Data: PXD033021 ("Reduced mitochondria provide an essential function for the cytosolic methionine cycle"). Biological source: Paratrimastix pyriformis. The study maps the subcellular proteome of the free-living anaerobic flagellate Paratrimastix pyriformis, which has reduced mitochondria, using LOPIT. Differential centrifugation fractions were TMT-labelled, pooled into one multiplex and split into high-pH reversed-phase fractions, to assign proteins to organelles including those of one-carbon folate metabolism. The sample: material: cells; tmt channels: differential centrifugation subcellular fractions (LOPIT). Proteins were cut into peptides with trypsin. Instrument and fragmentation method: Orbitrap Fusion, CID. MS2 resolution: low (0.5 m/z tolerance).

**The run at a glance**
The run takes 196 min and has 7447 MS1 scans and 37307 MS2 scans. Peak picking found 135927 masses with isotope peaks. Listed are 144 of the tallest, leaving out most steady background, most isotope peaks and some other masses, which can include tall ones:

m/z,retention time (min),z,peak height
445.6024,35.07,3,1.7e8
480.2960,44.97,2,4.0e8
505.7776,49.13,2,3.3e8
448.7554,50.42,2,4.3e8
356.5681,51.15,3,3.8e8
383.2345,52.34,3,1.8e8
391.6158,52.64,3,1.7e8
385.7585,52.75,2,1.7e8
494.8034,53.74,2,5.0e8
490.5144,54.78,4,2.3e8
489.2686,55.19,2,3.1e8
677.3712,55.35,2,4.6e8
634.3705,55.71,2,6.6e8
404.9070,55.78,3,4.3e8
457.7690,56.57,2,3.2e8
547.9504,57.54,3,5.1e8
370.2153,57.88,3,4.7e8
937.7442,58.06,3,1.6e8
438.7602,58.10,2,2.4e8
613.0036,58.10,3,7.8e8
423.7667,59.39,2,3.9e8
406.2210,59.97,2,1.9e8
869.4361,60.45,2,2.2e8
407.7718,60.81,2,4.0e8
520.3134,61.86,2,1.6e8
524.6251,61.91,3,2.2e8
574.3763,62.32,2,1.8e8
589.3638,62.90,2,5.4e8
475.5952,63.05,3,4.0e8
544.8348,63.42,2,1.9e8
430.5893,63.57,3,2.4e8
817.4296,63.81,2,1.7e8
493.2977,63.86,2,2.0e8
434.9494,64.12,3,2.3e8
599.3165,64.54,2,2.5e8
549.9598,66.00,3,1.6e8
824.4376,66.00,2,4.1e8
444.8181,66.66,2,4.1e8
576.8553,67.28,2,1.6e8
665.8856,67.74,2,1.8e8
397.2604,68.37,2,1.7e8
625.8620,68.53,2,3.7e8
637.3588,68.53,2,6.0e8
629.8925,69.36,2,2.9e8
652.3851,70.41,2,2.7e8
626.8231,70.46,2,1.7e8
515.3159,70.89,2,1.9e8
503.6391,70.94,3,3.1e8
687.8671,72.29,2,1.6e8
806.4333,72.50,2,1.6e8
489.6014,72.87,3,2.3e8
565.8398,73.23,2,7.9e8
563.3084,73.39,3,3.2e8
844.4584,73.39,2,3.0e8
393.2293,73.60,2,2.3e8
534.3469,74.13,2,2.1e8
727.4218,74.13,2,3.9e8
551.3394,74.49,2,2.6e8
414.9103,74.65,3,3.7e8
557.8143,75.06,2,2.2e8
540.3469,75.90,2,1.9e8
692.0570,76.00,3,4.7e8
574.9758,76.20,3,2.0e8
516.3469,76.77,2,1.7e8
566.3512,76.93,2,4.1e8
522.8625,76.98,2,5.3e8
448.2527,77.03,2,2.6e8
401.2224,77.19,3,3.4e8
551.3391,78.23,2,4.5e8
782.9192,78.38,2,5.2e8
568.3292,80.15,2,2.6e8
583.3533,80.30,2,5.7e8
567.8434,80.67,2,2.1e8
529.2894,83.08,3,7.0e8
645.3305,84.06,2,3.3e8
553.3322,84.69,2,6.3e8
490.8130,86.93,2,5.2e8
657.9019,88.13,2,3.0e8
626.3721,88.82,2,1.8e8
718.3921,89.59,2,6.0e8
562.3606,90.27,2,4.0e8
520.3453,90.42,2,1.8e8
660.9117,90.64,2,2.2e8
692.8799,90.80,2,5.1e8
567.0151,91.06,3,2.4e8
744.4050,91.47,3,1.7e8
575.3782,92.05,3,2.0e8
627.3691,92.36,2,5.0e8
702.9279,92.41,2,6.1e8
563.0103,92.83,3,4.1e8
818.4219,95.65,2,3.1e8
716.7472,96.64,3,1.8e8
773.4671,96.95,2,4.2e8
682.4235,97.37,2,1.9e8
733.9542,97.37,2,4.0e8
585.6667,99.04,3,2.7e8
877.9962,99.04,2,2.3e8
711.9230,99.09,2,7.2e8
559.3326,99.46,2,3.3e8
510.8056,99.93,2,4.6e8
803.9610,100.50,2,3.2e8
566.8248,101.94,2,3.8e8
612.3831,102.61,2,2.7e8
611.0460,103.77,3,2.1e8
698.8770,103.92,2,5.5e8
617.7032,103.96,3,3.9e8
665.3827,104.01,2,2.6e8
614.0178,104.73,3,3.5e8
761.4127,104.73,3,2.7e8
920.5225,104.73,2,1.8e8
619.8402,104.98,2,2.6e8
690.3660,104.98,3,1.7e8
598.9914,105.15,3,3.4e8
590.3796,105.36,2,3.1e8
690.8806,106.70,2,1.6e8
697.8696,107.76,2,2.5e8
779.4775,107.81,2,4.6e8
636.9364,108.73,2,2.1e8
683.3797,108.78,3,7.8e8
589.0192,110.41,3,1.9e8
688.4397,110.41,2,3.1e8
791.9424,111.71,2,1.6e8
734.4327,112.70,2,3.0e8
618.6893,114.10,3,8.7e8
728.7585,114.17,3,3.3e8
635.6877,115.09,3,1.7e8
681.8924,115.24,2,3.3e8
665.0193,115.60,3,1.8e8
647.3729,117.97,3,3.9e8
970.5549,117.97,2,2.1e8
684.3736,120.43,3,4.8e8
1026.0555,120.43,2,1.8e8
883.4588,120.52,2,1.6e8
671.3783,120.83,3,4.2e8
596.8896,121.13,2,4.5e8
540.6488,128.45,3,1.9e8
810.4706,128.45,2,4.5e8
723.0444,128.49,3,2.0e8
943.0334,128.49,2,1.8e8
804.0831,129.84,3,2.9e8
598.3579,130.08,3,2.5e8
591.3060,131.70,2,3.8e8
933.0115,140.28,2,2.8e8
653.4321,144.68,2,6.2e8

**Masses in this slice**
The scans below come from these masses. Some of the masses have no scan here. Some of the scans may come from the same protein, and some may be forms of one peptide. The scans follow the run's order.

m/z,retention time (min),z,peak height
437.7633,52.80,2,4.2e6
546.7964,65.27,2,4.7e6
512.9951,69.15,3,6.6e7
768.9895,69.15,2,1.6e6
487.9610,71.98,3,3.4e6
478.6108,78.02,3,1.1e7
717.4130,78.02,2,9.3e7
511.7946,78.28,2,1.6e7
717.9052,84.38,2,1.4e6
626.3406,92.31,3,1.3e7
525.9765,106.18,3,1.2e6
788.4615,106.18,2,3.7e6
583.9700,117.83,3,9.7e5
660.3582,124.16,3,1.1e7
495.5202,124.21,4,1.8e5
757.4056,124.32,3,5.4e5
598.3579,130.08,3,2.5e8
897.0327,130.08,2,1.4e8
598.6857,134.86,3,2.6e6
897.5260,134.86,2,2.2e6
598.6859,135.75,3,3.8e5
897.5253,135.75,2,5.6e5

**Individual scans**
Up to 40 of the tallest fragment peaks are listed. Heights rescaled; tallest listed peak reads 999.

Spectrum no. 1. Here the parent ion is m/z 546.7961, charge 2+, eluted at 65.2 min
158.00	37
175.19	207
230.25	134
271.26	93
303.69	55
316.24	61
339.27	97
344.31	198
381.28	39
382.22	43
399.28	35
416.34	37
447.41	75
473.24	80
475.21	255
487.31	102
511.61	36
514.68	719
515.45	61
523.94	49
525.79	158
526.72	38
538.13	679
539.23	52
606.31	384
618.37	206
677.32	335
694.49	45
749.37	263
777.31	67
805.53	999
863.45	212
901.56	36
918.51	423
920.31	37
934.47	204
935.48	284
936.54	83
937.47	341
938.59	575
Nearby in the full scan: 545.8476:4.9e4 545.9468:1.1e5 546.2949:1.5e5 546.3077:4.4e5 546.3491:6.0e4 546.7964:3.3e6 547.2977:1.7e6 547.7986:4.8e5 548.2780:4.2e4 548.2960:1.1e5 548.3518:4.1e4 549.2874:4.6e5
Fragment matches: 175.19 is y1 +R, 416.34 is y3 +QI, 487.31 is y4 +A, 618.37 is y5 +M, 749.37 is y6 +M, 344.31 is b1 +(tmt)-N, 475.21 is b2 +M, 606.31 is b3 +M, 677.32 is b4 +A, 805.53 is b5 +Q, 918.51 is b6 +I, 271.26 is y2-NH3, 399.28 is y3-NH3, 901.56 is b6-NH3, 316.24 is a1, 447.41 is a2, 538.13 is precursor-H2O^2
Putative peptide: (tmt)-NMMAQIR 0.99

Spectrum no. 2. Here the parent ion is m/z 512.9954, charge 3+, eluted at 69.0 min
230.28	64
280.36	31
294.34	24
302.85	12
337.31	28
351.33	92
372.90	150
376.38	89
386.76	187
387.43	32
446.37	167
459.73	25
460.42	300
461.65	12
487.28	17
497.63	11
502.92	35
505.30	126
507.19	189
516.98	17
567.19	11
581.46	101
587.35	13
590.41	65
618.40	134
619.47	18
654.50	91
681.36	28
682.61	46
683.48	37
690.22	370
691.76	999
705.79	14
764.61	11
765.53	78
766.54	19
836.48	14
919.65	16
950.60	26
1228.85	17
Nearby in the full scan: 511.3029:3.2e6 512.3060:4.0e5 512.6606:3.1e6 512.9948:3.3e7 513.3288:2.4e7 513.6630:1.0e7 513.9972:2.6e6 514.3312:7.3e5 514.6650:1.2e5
Fragment matches: 376.38 is y1 +K(tmt), 505.30 is y2 +E, 618.40 is y3 +I, 765.53 is y4 +F, 836.48 is y5 +A, 950.60 is y6 +N, 294.34 is b1^2 +(tmt)-K(tmt), 351.33 is b2^2 +N, 386.76 is b3^2 +A, 919.65 is b4 +F, 460.42 is b4^2, 581.46 is b6^2 +IE, 507.19 is precursor-H2O^3, 619.47 is y3 13C, 766.54 is y4 13C
Putative peptide: (tmt)-K(tmt)NAFIEK(tmt) 0.99

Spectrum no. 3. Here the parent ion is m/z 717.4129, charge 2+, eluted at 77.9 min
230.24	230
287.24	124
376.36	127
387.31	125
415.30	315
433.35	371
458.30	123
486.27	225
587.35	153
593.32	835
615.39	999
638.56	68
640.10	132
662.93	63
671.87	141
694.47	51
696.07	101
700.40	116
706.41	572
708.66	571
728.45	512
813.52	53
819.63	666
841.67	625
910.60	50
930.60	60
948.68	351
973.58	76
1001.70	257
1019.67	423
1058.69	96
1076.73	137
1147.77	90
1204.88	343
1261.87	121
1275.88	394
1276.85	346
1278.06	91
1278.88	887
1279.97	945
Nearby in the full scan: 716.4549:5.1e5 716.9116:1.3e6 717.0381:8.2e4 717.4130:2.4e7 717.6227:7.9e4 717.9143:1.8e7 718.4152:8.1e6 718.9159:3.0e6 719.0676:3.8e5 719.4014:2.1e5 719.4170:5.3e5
Fragment matches: 376.36 is y1 +K(tmt), 433.35 is y2 +G, 593.32 is y3 +C(cam), 706.41 is y4 +L, 819.63 is y5 +L, 948.68 is y6 +E, 1019.67 is y7 +A, 1147.77 is y8 +Q, 287.24 is b1 +(tmt)-G, 415.30 is b2 +Q, 486.27 is b3 +A, 615.39 is b4 +E, 728.45 is b5 +L, 841.67 is b6 +L, 1058.69 is b8 +C(cam)G, 930.60 is y6-H2O, 387.31 is a2, 458.30 is a3, 587.35 is a4, 700.40 is a5, 813.52 is a6, 973.58 is a7, 1001.70 is b7 or y7-H2O, 708.66 is precursor-H2O^2
Putative peptide: (tmt)-GQAELLC(cam)GK(tmt) 0.99

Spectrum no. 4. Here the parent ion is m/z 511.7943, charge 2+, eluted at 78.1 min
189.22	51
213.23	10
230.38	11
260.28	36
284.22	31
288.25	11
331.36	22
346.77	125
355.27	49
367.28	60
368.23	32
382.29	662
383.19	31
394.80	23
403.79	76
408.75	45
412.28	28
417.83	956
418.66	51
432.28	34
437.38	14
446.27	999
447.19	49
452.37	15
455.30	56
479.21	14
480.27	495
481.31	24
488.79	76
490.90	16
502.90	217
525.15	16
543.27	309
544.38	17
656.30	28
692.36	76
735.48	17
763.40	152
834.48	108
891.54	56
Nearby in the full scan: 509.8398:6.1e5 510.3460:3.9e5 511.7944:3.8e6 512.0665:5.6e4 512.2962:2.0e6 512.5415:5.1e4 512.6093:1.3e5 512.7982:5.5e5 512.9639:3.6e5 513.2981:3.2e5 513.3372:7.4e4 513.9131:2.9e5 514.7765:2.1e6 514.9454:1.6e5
Fragment matches: 189.22 is y2 +GL, 260.28 is y3 +A, 331.36 is y4 +A, 446.27 is y5 +D, 543.27 is y6 +P, 656.30 is y7 +I, 367.28 is b1 +(tmt)-H, 480.27 is b2 +I, 692.36 is b4 +PD, 346.77 is b4^2, 763.40 is b5 +A, 382.29 is b5^2, 834.48 is b6 +A, 417.83 is b6^2, 891.54 is b7 +G, 452.37 is a2, 502.90 is precursor-H2O^2, 447.19 is y5 13C, 481.31 is b2 13C, 544.38 is y6 13C
Putative peptide: (tmt)-HIPDAAGL 0.99

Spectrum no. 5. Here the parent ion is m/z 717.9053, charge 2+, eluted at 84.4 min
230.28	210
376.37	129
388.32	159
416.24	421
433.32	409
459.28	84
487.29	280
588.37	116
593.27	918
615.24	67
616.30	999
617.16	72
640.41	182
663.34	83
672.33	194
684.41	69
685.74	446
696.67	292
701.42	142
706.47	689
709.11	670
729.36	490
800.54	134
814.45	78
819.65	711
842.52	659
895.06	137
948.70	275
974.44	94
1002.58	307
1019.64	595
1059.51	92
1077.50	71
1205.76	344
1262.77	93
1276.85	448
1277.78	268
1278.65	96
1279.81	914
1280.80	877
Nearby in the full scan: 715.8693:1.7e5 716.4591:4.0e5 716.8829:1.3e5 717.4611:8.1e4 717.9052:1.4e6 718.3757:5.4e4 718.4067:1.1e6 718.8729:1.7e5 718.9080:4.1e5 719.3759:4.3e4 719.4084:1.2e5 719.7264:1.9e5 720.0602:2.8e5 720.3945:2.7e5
Compared with scan 3, this peptide measures about 0.98 Da heavier. The peaks in common include scan 3's y1, y2, y3, y4, y5, y6 and y7.
Fragment matches: 376.37 is y1 +K(tmt), 433.32 is y2 +G, 593.27 is y3 +C(cam), 706.47 is y4 +L, 819.65 is y5 +L, 948.70 is y6 +E, 1019.64 is y7 +A, 416.24 is b2 +(tmt)-GQ(deam), 487.29 is b3 +A, 616.30 is b4 +E, 729.36 is b5 +L, 842.52 is b6 +L, 1002.58 is b7 +C(cam), 1059.51 is b8 +G, 388.32 is a2, 459.28 is a3, 588.37 is a4, 701.42 is a5, 814.45 is a6, 709.11 is precursor-H2O^2, 617.16 is b4 13C
Putative peptide: (tmt)-GQ(deam)AELLC(cam)GK(tmt) 0.95

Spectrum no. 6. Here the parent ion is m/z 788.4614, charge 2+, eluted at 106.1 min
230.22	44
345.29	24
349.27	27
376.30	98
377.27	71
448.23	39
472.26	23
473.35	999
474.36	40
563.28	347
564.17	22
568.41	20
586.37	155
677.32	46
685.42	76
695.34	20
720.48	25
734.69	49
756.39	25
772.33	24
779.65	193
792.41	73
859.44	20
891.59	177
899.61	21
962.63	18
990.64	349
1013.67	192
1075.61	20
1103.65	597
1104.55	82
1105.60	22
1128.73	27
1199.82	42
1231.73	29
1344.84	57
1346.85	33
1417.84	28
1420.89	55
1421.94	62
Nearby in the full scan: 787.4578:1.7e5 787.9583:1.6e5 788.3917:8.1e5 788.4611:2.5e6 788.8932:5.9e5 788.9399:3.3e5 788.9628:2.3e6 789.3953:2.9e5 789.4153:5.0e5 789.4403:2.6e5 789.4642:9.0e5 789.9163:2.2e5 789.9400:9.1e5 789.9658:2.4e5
Fragment matches: 376.30 is y1 +K(tmt), 473.35 is y2 +P, 586.37 is y3 +I, 685.42 is y4 +V, 899.61 is y6 +DV, 1013.67 is y7 +N, 1128.73 is y8 +D, 1199.82 is y9 +A, 448.23 is b2 +(tmt)-FA, 563.28 is b3 +D, 677.32 is b4 +N, 792.41 is b5 +D, 891.59 is b6 +V, 990.64 is b7 +V, 1103.65 is b8 +I, 568.41 is y3-H2O, 349.27 is a1, 962.63 is a7, 1075.61 is a8, 779.65 is precursor-H2O^2, 474.36 is y2 13C, 564.17 is b3 13C, 1104.55 is b8 13C
Putative peptide: (tmt)-FADNDVVIPK(tmt) 0.99

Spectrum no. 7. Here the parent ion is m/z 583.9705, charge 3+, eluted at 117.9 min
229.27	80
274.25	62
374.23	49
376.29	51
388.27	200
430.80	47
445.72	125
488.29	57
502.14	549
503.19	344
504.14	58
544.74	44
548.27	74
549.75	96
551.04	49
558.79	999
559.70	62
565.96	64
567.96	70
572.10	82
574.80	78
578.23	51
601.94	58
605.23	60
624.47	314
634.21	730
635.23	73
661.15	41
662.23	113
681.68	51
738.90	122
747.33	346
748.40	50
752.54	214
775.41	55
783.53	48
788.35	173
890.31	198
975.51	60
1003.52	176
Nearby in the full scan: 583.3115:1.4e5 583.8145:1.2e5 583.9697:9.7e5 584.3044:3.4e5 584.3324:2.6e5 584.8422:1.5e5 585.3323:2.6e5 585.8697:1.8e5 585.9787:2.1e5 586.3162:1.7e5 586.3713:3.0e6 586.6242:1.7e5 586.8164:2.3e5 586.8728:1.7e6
Fragment matches: 274.25 is y2 +VR, 634.21 is y5 +MDN, 747.33 is y6 +L, 374.23 is y6^2, 430.80 is y7^2 +L, 975.51 is y8 +D, 488.29 is y8^2, 544.74 is y9^2 +L, 605.23 is b6, 662.23 is b7 +G, 775.41 is b8 +L, 890.31 is b9 +D, 445.72 is b9^2, 1003.52 is b10 +L, 502.14 is b10^2, 558.79 is b11^2 +L, 624.47 is b12^2 +M, 738.90 is b14^2 +DN, 788.35 is b15^2 +V, 549.75 is b11-H2O^2, 388.27 is y3 or b8^2, 635.23 is y5 13C, 748.40 is y6 13C
Putative peptide: HIPDAAGLDLLMDNVR 0.99

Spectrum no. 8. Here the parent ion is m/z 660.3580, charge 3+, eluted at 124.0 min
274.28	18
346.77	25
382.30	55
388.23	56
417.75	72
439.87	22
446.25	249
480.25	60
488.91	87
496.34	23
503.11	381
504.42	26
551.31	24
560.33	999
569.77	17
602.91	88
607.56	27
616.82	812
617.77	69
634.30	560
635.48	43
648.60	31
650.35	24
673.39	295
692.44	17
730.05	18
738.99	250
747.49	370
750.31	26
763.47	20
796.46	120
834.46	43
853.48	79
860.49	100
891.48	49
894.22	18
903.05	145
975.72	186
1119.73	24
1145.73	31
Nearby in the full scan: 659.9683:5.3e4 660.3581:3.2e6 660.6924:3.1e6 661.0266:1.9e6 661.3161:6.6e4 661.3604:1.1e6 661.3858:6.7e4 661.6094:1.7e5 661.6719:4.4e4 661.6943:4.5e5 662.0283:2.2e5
Compared with scan 7, this peptide measures about 229.16 Da heavier. Shared peaks include scan 7's y2, y5 and y6. Moved by the same mass, divided by the ion's charge: scan 7's b6 to 834.46, b7 to 891.48, b9 to 1119.73, b9^2 to 560.33, b10^2 to 616.82.
Fragment matches: 274.28 is y2 +VR, 388.23 is y3 +N, 634.30 is y5 +MD, 747.49 is y6 +L, 860.49 is y7 +L, 1145.73 is y10 +GLD, 750.31 is y14^2, 480.25 is b2 +(tmt)-HI, 692.44 is b4 +PD, 346.77 is b4^2, 763.47 is b5 +A, 382.30 is b5^2, 834.46 is b6 +A, 417.75 is b6^2, 891.48 is b7 +G, 446.25 is b7^2, 1119.73 is b9 +LD, 560.33 is b9^2, 616.82 is b10^2 +L, 673.39 is b11^2 +L, 738.99 is b12^2 +M, 796.46 is b13^2 +D, 853.48 is b14^2 +N, 903.05 is b15^2 +V, 551.31 is b9-H2O^2, 503.11 is y4 or b8^2
Putative peptide: (tmt)-HIPDAAGLDLLMDNVR 0.99

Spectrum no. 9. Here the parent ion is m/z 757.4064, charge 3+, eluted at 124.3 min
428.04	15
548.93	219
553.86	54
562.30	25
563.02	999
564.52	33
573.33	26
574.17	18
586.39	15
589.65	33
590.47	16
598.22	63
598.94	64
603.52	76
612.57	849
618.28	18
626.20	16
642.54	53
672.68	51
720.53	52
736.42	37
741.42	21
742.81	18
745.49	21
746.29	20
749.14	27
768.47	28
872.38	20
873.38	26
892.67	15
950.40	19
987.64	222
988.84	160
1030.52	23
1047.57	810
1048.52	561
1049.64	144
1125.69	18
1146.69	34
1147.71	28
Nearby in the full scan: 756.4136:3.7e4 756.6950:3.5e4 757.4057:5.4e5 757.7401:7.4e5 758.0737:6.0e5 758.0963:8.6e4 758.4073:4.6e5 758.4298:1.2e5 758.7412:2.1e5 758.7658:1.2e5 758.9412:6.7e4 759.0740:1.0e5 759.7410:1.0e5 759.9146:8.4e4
Fragment matches: 1047.57 is y9, 1146.69 is y10 +V, 642.54 is y11^2 +H, 573.33 is b3 +(tmt)-IMV, 672.68 is b4 +V, 987.64 is b7 +SID, 563.02 is b8^2 +H, 612.57 is b9^2 +V, 1030.52 is y9-NH3, 741.42 is b5-H2O, 603.52 is b9-H2O^2, 988.84 is b7 13C, 1048.52 is y9 13C, 1147.71 is y10 13C
Putative peptide: (tmt)-IMVVSIDHVPSNMMAQIR 0.99

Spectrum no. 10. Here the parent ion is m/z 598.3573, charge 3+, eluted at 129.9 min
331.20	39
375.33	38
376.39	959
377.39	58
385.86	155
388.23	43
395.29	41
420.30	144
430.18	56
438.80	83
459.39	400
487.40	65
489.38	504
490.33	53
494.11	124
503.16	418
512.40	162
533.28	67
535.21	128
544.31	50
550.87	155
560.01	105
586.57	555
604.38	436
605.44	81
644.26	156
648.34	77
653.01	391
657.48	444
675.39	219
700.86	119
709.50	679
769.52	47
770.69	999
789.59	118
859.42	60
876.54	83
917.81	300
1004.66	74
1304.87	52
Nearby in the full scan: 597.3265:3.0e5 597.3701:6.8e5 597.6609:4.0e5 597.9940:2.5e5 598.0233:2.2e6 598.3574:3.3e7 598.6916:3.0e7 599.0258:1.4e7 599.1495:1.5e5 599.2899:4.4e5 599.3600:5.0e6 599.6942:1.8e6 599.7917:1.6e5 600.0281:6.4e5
Fragment matches: 376.39 is y1 +K(tmt), 489.38 is y2 +L, 604.38 is y3 +D, 675.39 is y4 +A, 789.59 is y5 +N, 395.29 is y5^2, 876.54 is y6 +S, 438.80 is y6^2, 512.40 is y7^2 +F, 487.40 is b3 +(tmt)-GSI, 544.31 is b4 +G, 657.48 is b5 +L, 770.69 is b6 +I, 385.86 is b6^2, 917.81 is b7 +F, 1004.66 is b8 +S, 503.16 is b8^2, 1304.87 is b11 +NAD, 653.01 is b11^2, 709.50 is b12^2 +L, 494.11 is b8-H2O^2, 550.87 is b9-H2O^2, 586.57 is b10-H2O^2, 459.39 is a3 or b7^2, 560.01 is b9^2 or y8-H2O^2, 377.39 is y1 13C, 490.33 is y2 13C, 605.44 is y3 13C
Putative peptide: (tmt)-GSIGLIFSNADLK(tmt) 0.99

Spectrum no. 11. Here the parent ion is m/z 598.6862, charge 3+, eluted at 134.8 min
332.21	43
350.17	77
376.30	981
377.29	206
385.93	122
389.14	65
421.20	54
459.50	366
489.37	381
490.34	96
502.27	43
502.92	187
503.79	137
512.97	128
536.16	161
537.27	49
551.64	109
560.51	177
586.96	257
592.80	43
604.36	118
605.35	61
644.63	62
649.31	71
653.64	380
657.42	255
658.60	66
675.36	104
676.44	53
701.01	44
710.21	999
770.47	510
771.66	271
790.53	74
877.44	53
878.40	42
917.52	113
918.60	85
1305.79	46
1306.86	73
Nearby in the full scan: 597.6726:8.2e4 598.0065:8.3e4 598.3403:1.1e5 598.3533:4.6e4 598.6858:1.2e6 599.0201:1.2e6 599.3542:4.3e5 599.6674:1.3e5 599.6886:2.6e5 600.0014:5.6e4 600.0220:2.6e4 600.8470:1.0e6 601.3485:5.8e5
Relative to scan 10, this peptide measures about 0.99 Da heavier. Shared peaks include scan 10's b6, b6^2, b7, b8^2, y1, y2, y3 and y4.
Fragment matches: 376.30 is y1 +K(tmt), 489.37 is y2 +L, 604.36 is y3 +D, 675.36 is y4 +A, 790.53 is y5 +N(deam), 877.44 is y6 +S, 512.97 is y7^2 +F, 657.42 is b5, 770.47 is b6 +I, 385.93 is b6^2, 917.52 is b7 +F, 459.50 is b7^2, 502.92 is b8^2 +S, 1305.79 is b11 +N(deam)AD, 653.64 is b11^2, 710.21 is b12^2 +L, 586.96 is b10-H2O^2, 701.01 is b12-H2O^2, 560.51 is b9^2 or y8-H2O^2, 592.80 is precursor-H2O^3, 377.29 is y1 13C, 490.34 is y2 13C, 605.35 is y3 13C, 658.60 is b5 13C, 676.44 is y4 13C, 771.66 is b6 13C, 918.60 is b7 13C
Putative peptide: (tmt)-GSIGLIFSN(deam)ADLK(tmt) 0.98

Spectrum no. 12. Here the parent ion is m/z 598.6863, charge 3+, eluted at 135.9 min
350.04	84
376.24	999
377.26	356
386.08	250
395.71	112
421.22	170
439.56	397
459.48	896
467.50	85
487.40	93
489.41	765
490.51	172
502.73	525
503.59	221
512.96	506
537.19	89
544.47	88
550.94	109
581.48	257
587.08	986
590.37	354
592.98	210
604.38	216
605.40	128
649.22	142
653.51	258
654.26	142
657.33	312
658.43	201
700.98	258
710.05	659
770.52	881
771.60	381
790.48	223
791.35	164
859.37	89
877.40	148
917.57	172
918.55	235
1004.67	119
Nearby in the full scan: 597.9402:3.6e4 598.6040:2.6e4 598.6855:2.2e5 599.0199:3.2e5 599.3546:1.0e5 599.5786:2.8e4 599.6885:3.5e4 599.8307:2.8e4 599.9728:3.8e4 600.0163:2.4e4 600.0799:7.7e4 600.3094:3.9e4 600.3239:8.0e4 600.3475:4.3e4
Same precursor as scan 11. Recurring here: scan 11's b11^2, b12^2, y1, y2, y3, y5, y6 and y7^2.
Fragment matches: 376.24 is y1 +K(tmt), 489.41 is y2 +L, 604.38 is y3 +D, 790.48 is y5 +N(deam)A, 395.71 is y5^2, 877.40 is y6 +S, 439.56 is y6^2, 512.96 is y7^2 +F, 654.26 is y10^2 +GLI, 487.40 is b3 +(tmt)-GSI, 544.47 is b4 +G, 657.33 is b5 +L, 770.52 is b6 +I, 386.08 is b6^2, 917.57 is b7 +F, 459.48 is b7^2, 1004.67 is b8 +S, 502.73 is b8^2, 653.51 is b11^2 +N(deam)AD, 710.05 is b12^2 +L, 587.08 is b10-H2O^2, 700.98 is b12-H2O^2, 592.98 is precursor-H2O^3, 377.26 is y1 13C, 490.51 is y2 13C, 771.60 is b6 13C
Putative peptide: (tmt)-GSIGLIFSN(deam)ADLK(tmt) 0.95

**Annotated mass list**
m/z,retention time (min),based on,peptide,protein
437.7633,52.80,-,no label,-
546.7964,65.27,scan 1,(tmt)-NMMAQIR,60S acidic ribosomal protein P0 (A0ABQ8UW67)
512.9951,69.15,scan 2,(tmt)-K(tmt)NAFIEK(tmt),60S acidic ribosomal protein P0 (A0ABQ8UW67)
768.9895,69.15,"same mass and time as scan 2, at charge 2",(tmt)-K(tmt)NAFIEK(tmt),60S acidic ribosomal protein P0 (A0ABQ8UW67)
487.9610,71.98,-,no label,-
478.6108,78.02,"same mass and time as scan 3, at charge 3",(tmt)-GQAELLC(cam)GK(tmt),60S acidic ribosomal protein P0 (A0ABQ8UW67)
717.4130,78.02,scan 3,(tmt)-GQAELLC(cam)GK(tmt),60S acidic ribosomal protein P0 (A0ABQ8UW67)
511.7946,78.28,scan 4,(tmt)-HIPDAAGL,60S acidic ribosomal protein P0 (A0ABQ8UW67)
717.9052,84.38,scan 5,(tmt)-GQ(deam)AELLC(cam)GK(tmt),60S acidic ribosomal protein P0 (A0ABQ8UW67)
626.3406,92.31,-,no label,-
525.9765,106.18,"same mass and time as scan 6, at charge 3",(tmt)-FADNDVVIPK(tmt),60S acidic ribosomal protein P0 (A0ABQ8UW67)
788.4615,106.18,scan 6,(tmt)-FADNDVVIPK(tmt),60S acidic ribosomal protein P0 (A0ABQ8UW67)
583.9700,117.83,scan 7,HIPDAAGLDLLMDNVR,60S acidic ribosomal protein P0 (A0ABQ8UW67)
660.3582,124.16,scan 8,(tmt)-HIPDAAGLDLLMDNVR,60S acidic ribosomal protein P0 (A0ABQ8UW67)
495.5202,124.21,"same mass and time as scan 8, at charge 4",(tmt)-HIPDAAGLDLLMDNVR,60S acidic ribosomal protein P0 (A0ABQ8UW67)
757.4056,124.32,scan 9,(tmt)-IMVVSIDHVPSNMMAQIR,60S acidic ribosomal protein P0 (A0ABQ8UW67)
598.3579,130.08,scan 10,(tmt)-GSIGLIFSNADLK(tmt),60S acidic ribosomal protein P0 (A0ABQ8UW67)
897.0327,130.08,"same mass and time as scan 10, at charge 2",(tmt)-GSIGLIFSNADLK(tmt),60S acidic ribosomal protein P0 (A0ABQ8UW67)
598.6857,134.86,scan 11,(tmt)-GSIGLIFSN(deam)ADLK(tmt),60S acidic ribosomal protein P0 (A0ABQ8UW67)
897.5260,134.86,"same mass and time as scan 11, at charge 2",(tmt)-GSIGLIFSN(deam)ADLK(tmt),60S acidic ribosomal protein P0 (A0ABQ8UW67)
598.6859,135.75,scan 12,(tmt)-GSIGLIFSN(deam)ADLK(tmt),60S acidic ribosomal protein P0 (A0ABQ8UW67)
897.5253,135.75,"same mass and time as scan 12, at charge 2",(tmt)-GSIGLIFSN(deam)ADLK(tmt),60S acidic ribosomal protein P0 (A0ABQ8UW67)

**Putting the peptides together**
- Scans 1, 2, 3, 4, 5, 6, 7, 8, 9, 10, 11 and 12: 8 peptides of 60S acidic ribosomal protein P0 (PAPYR_723, A0ABQ8UW67). These scans cover residues 14-20, 31-48, 53-61, 71-99 and 119-128 of its 313 residues.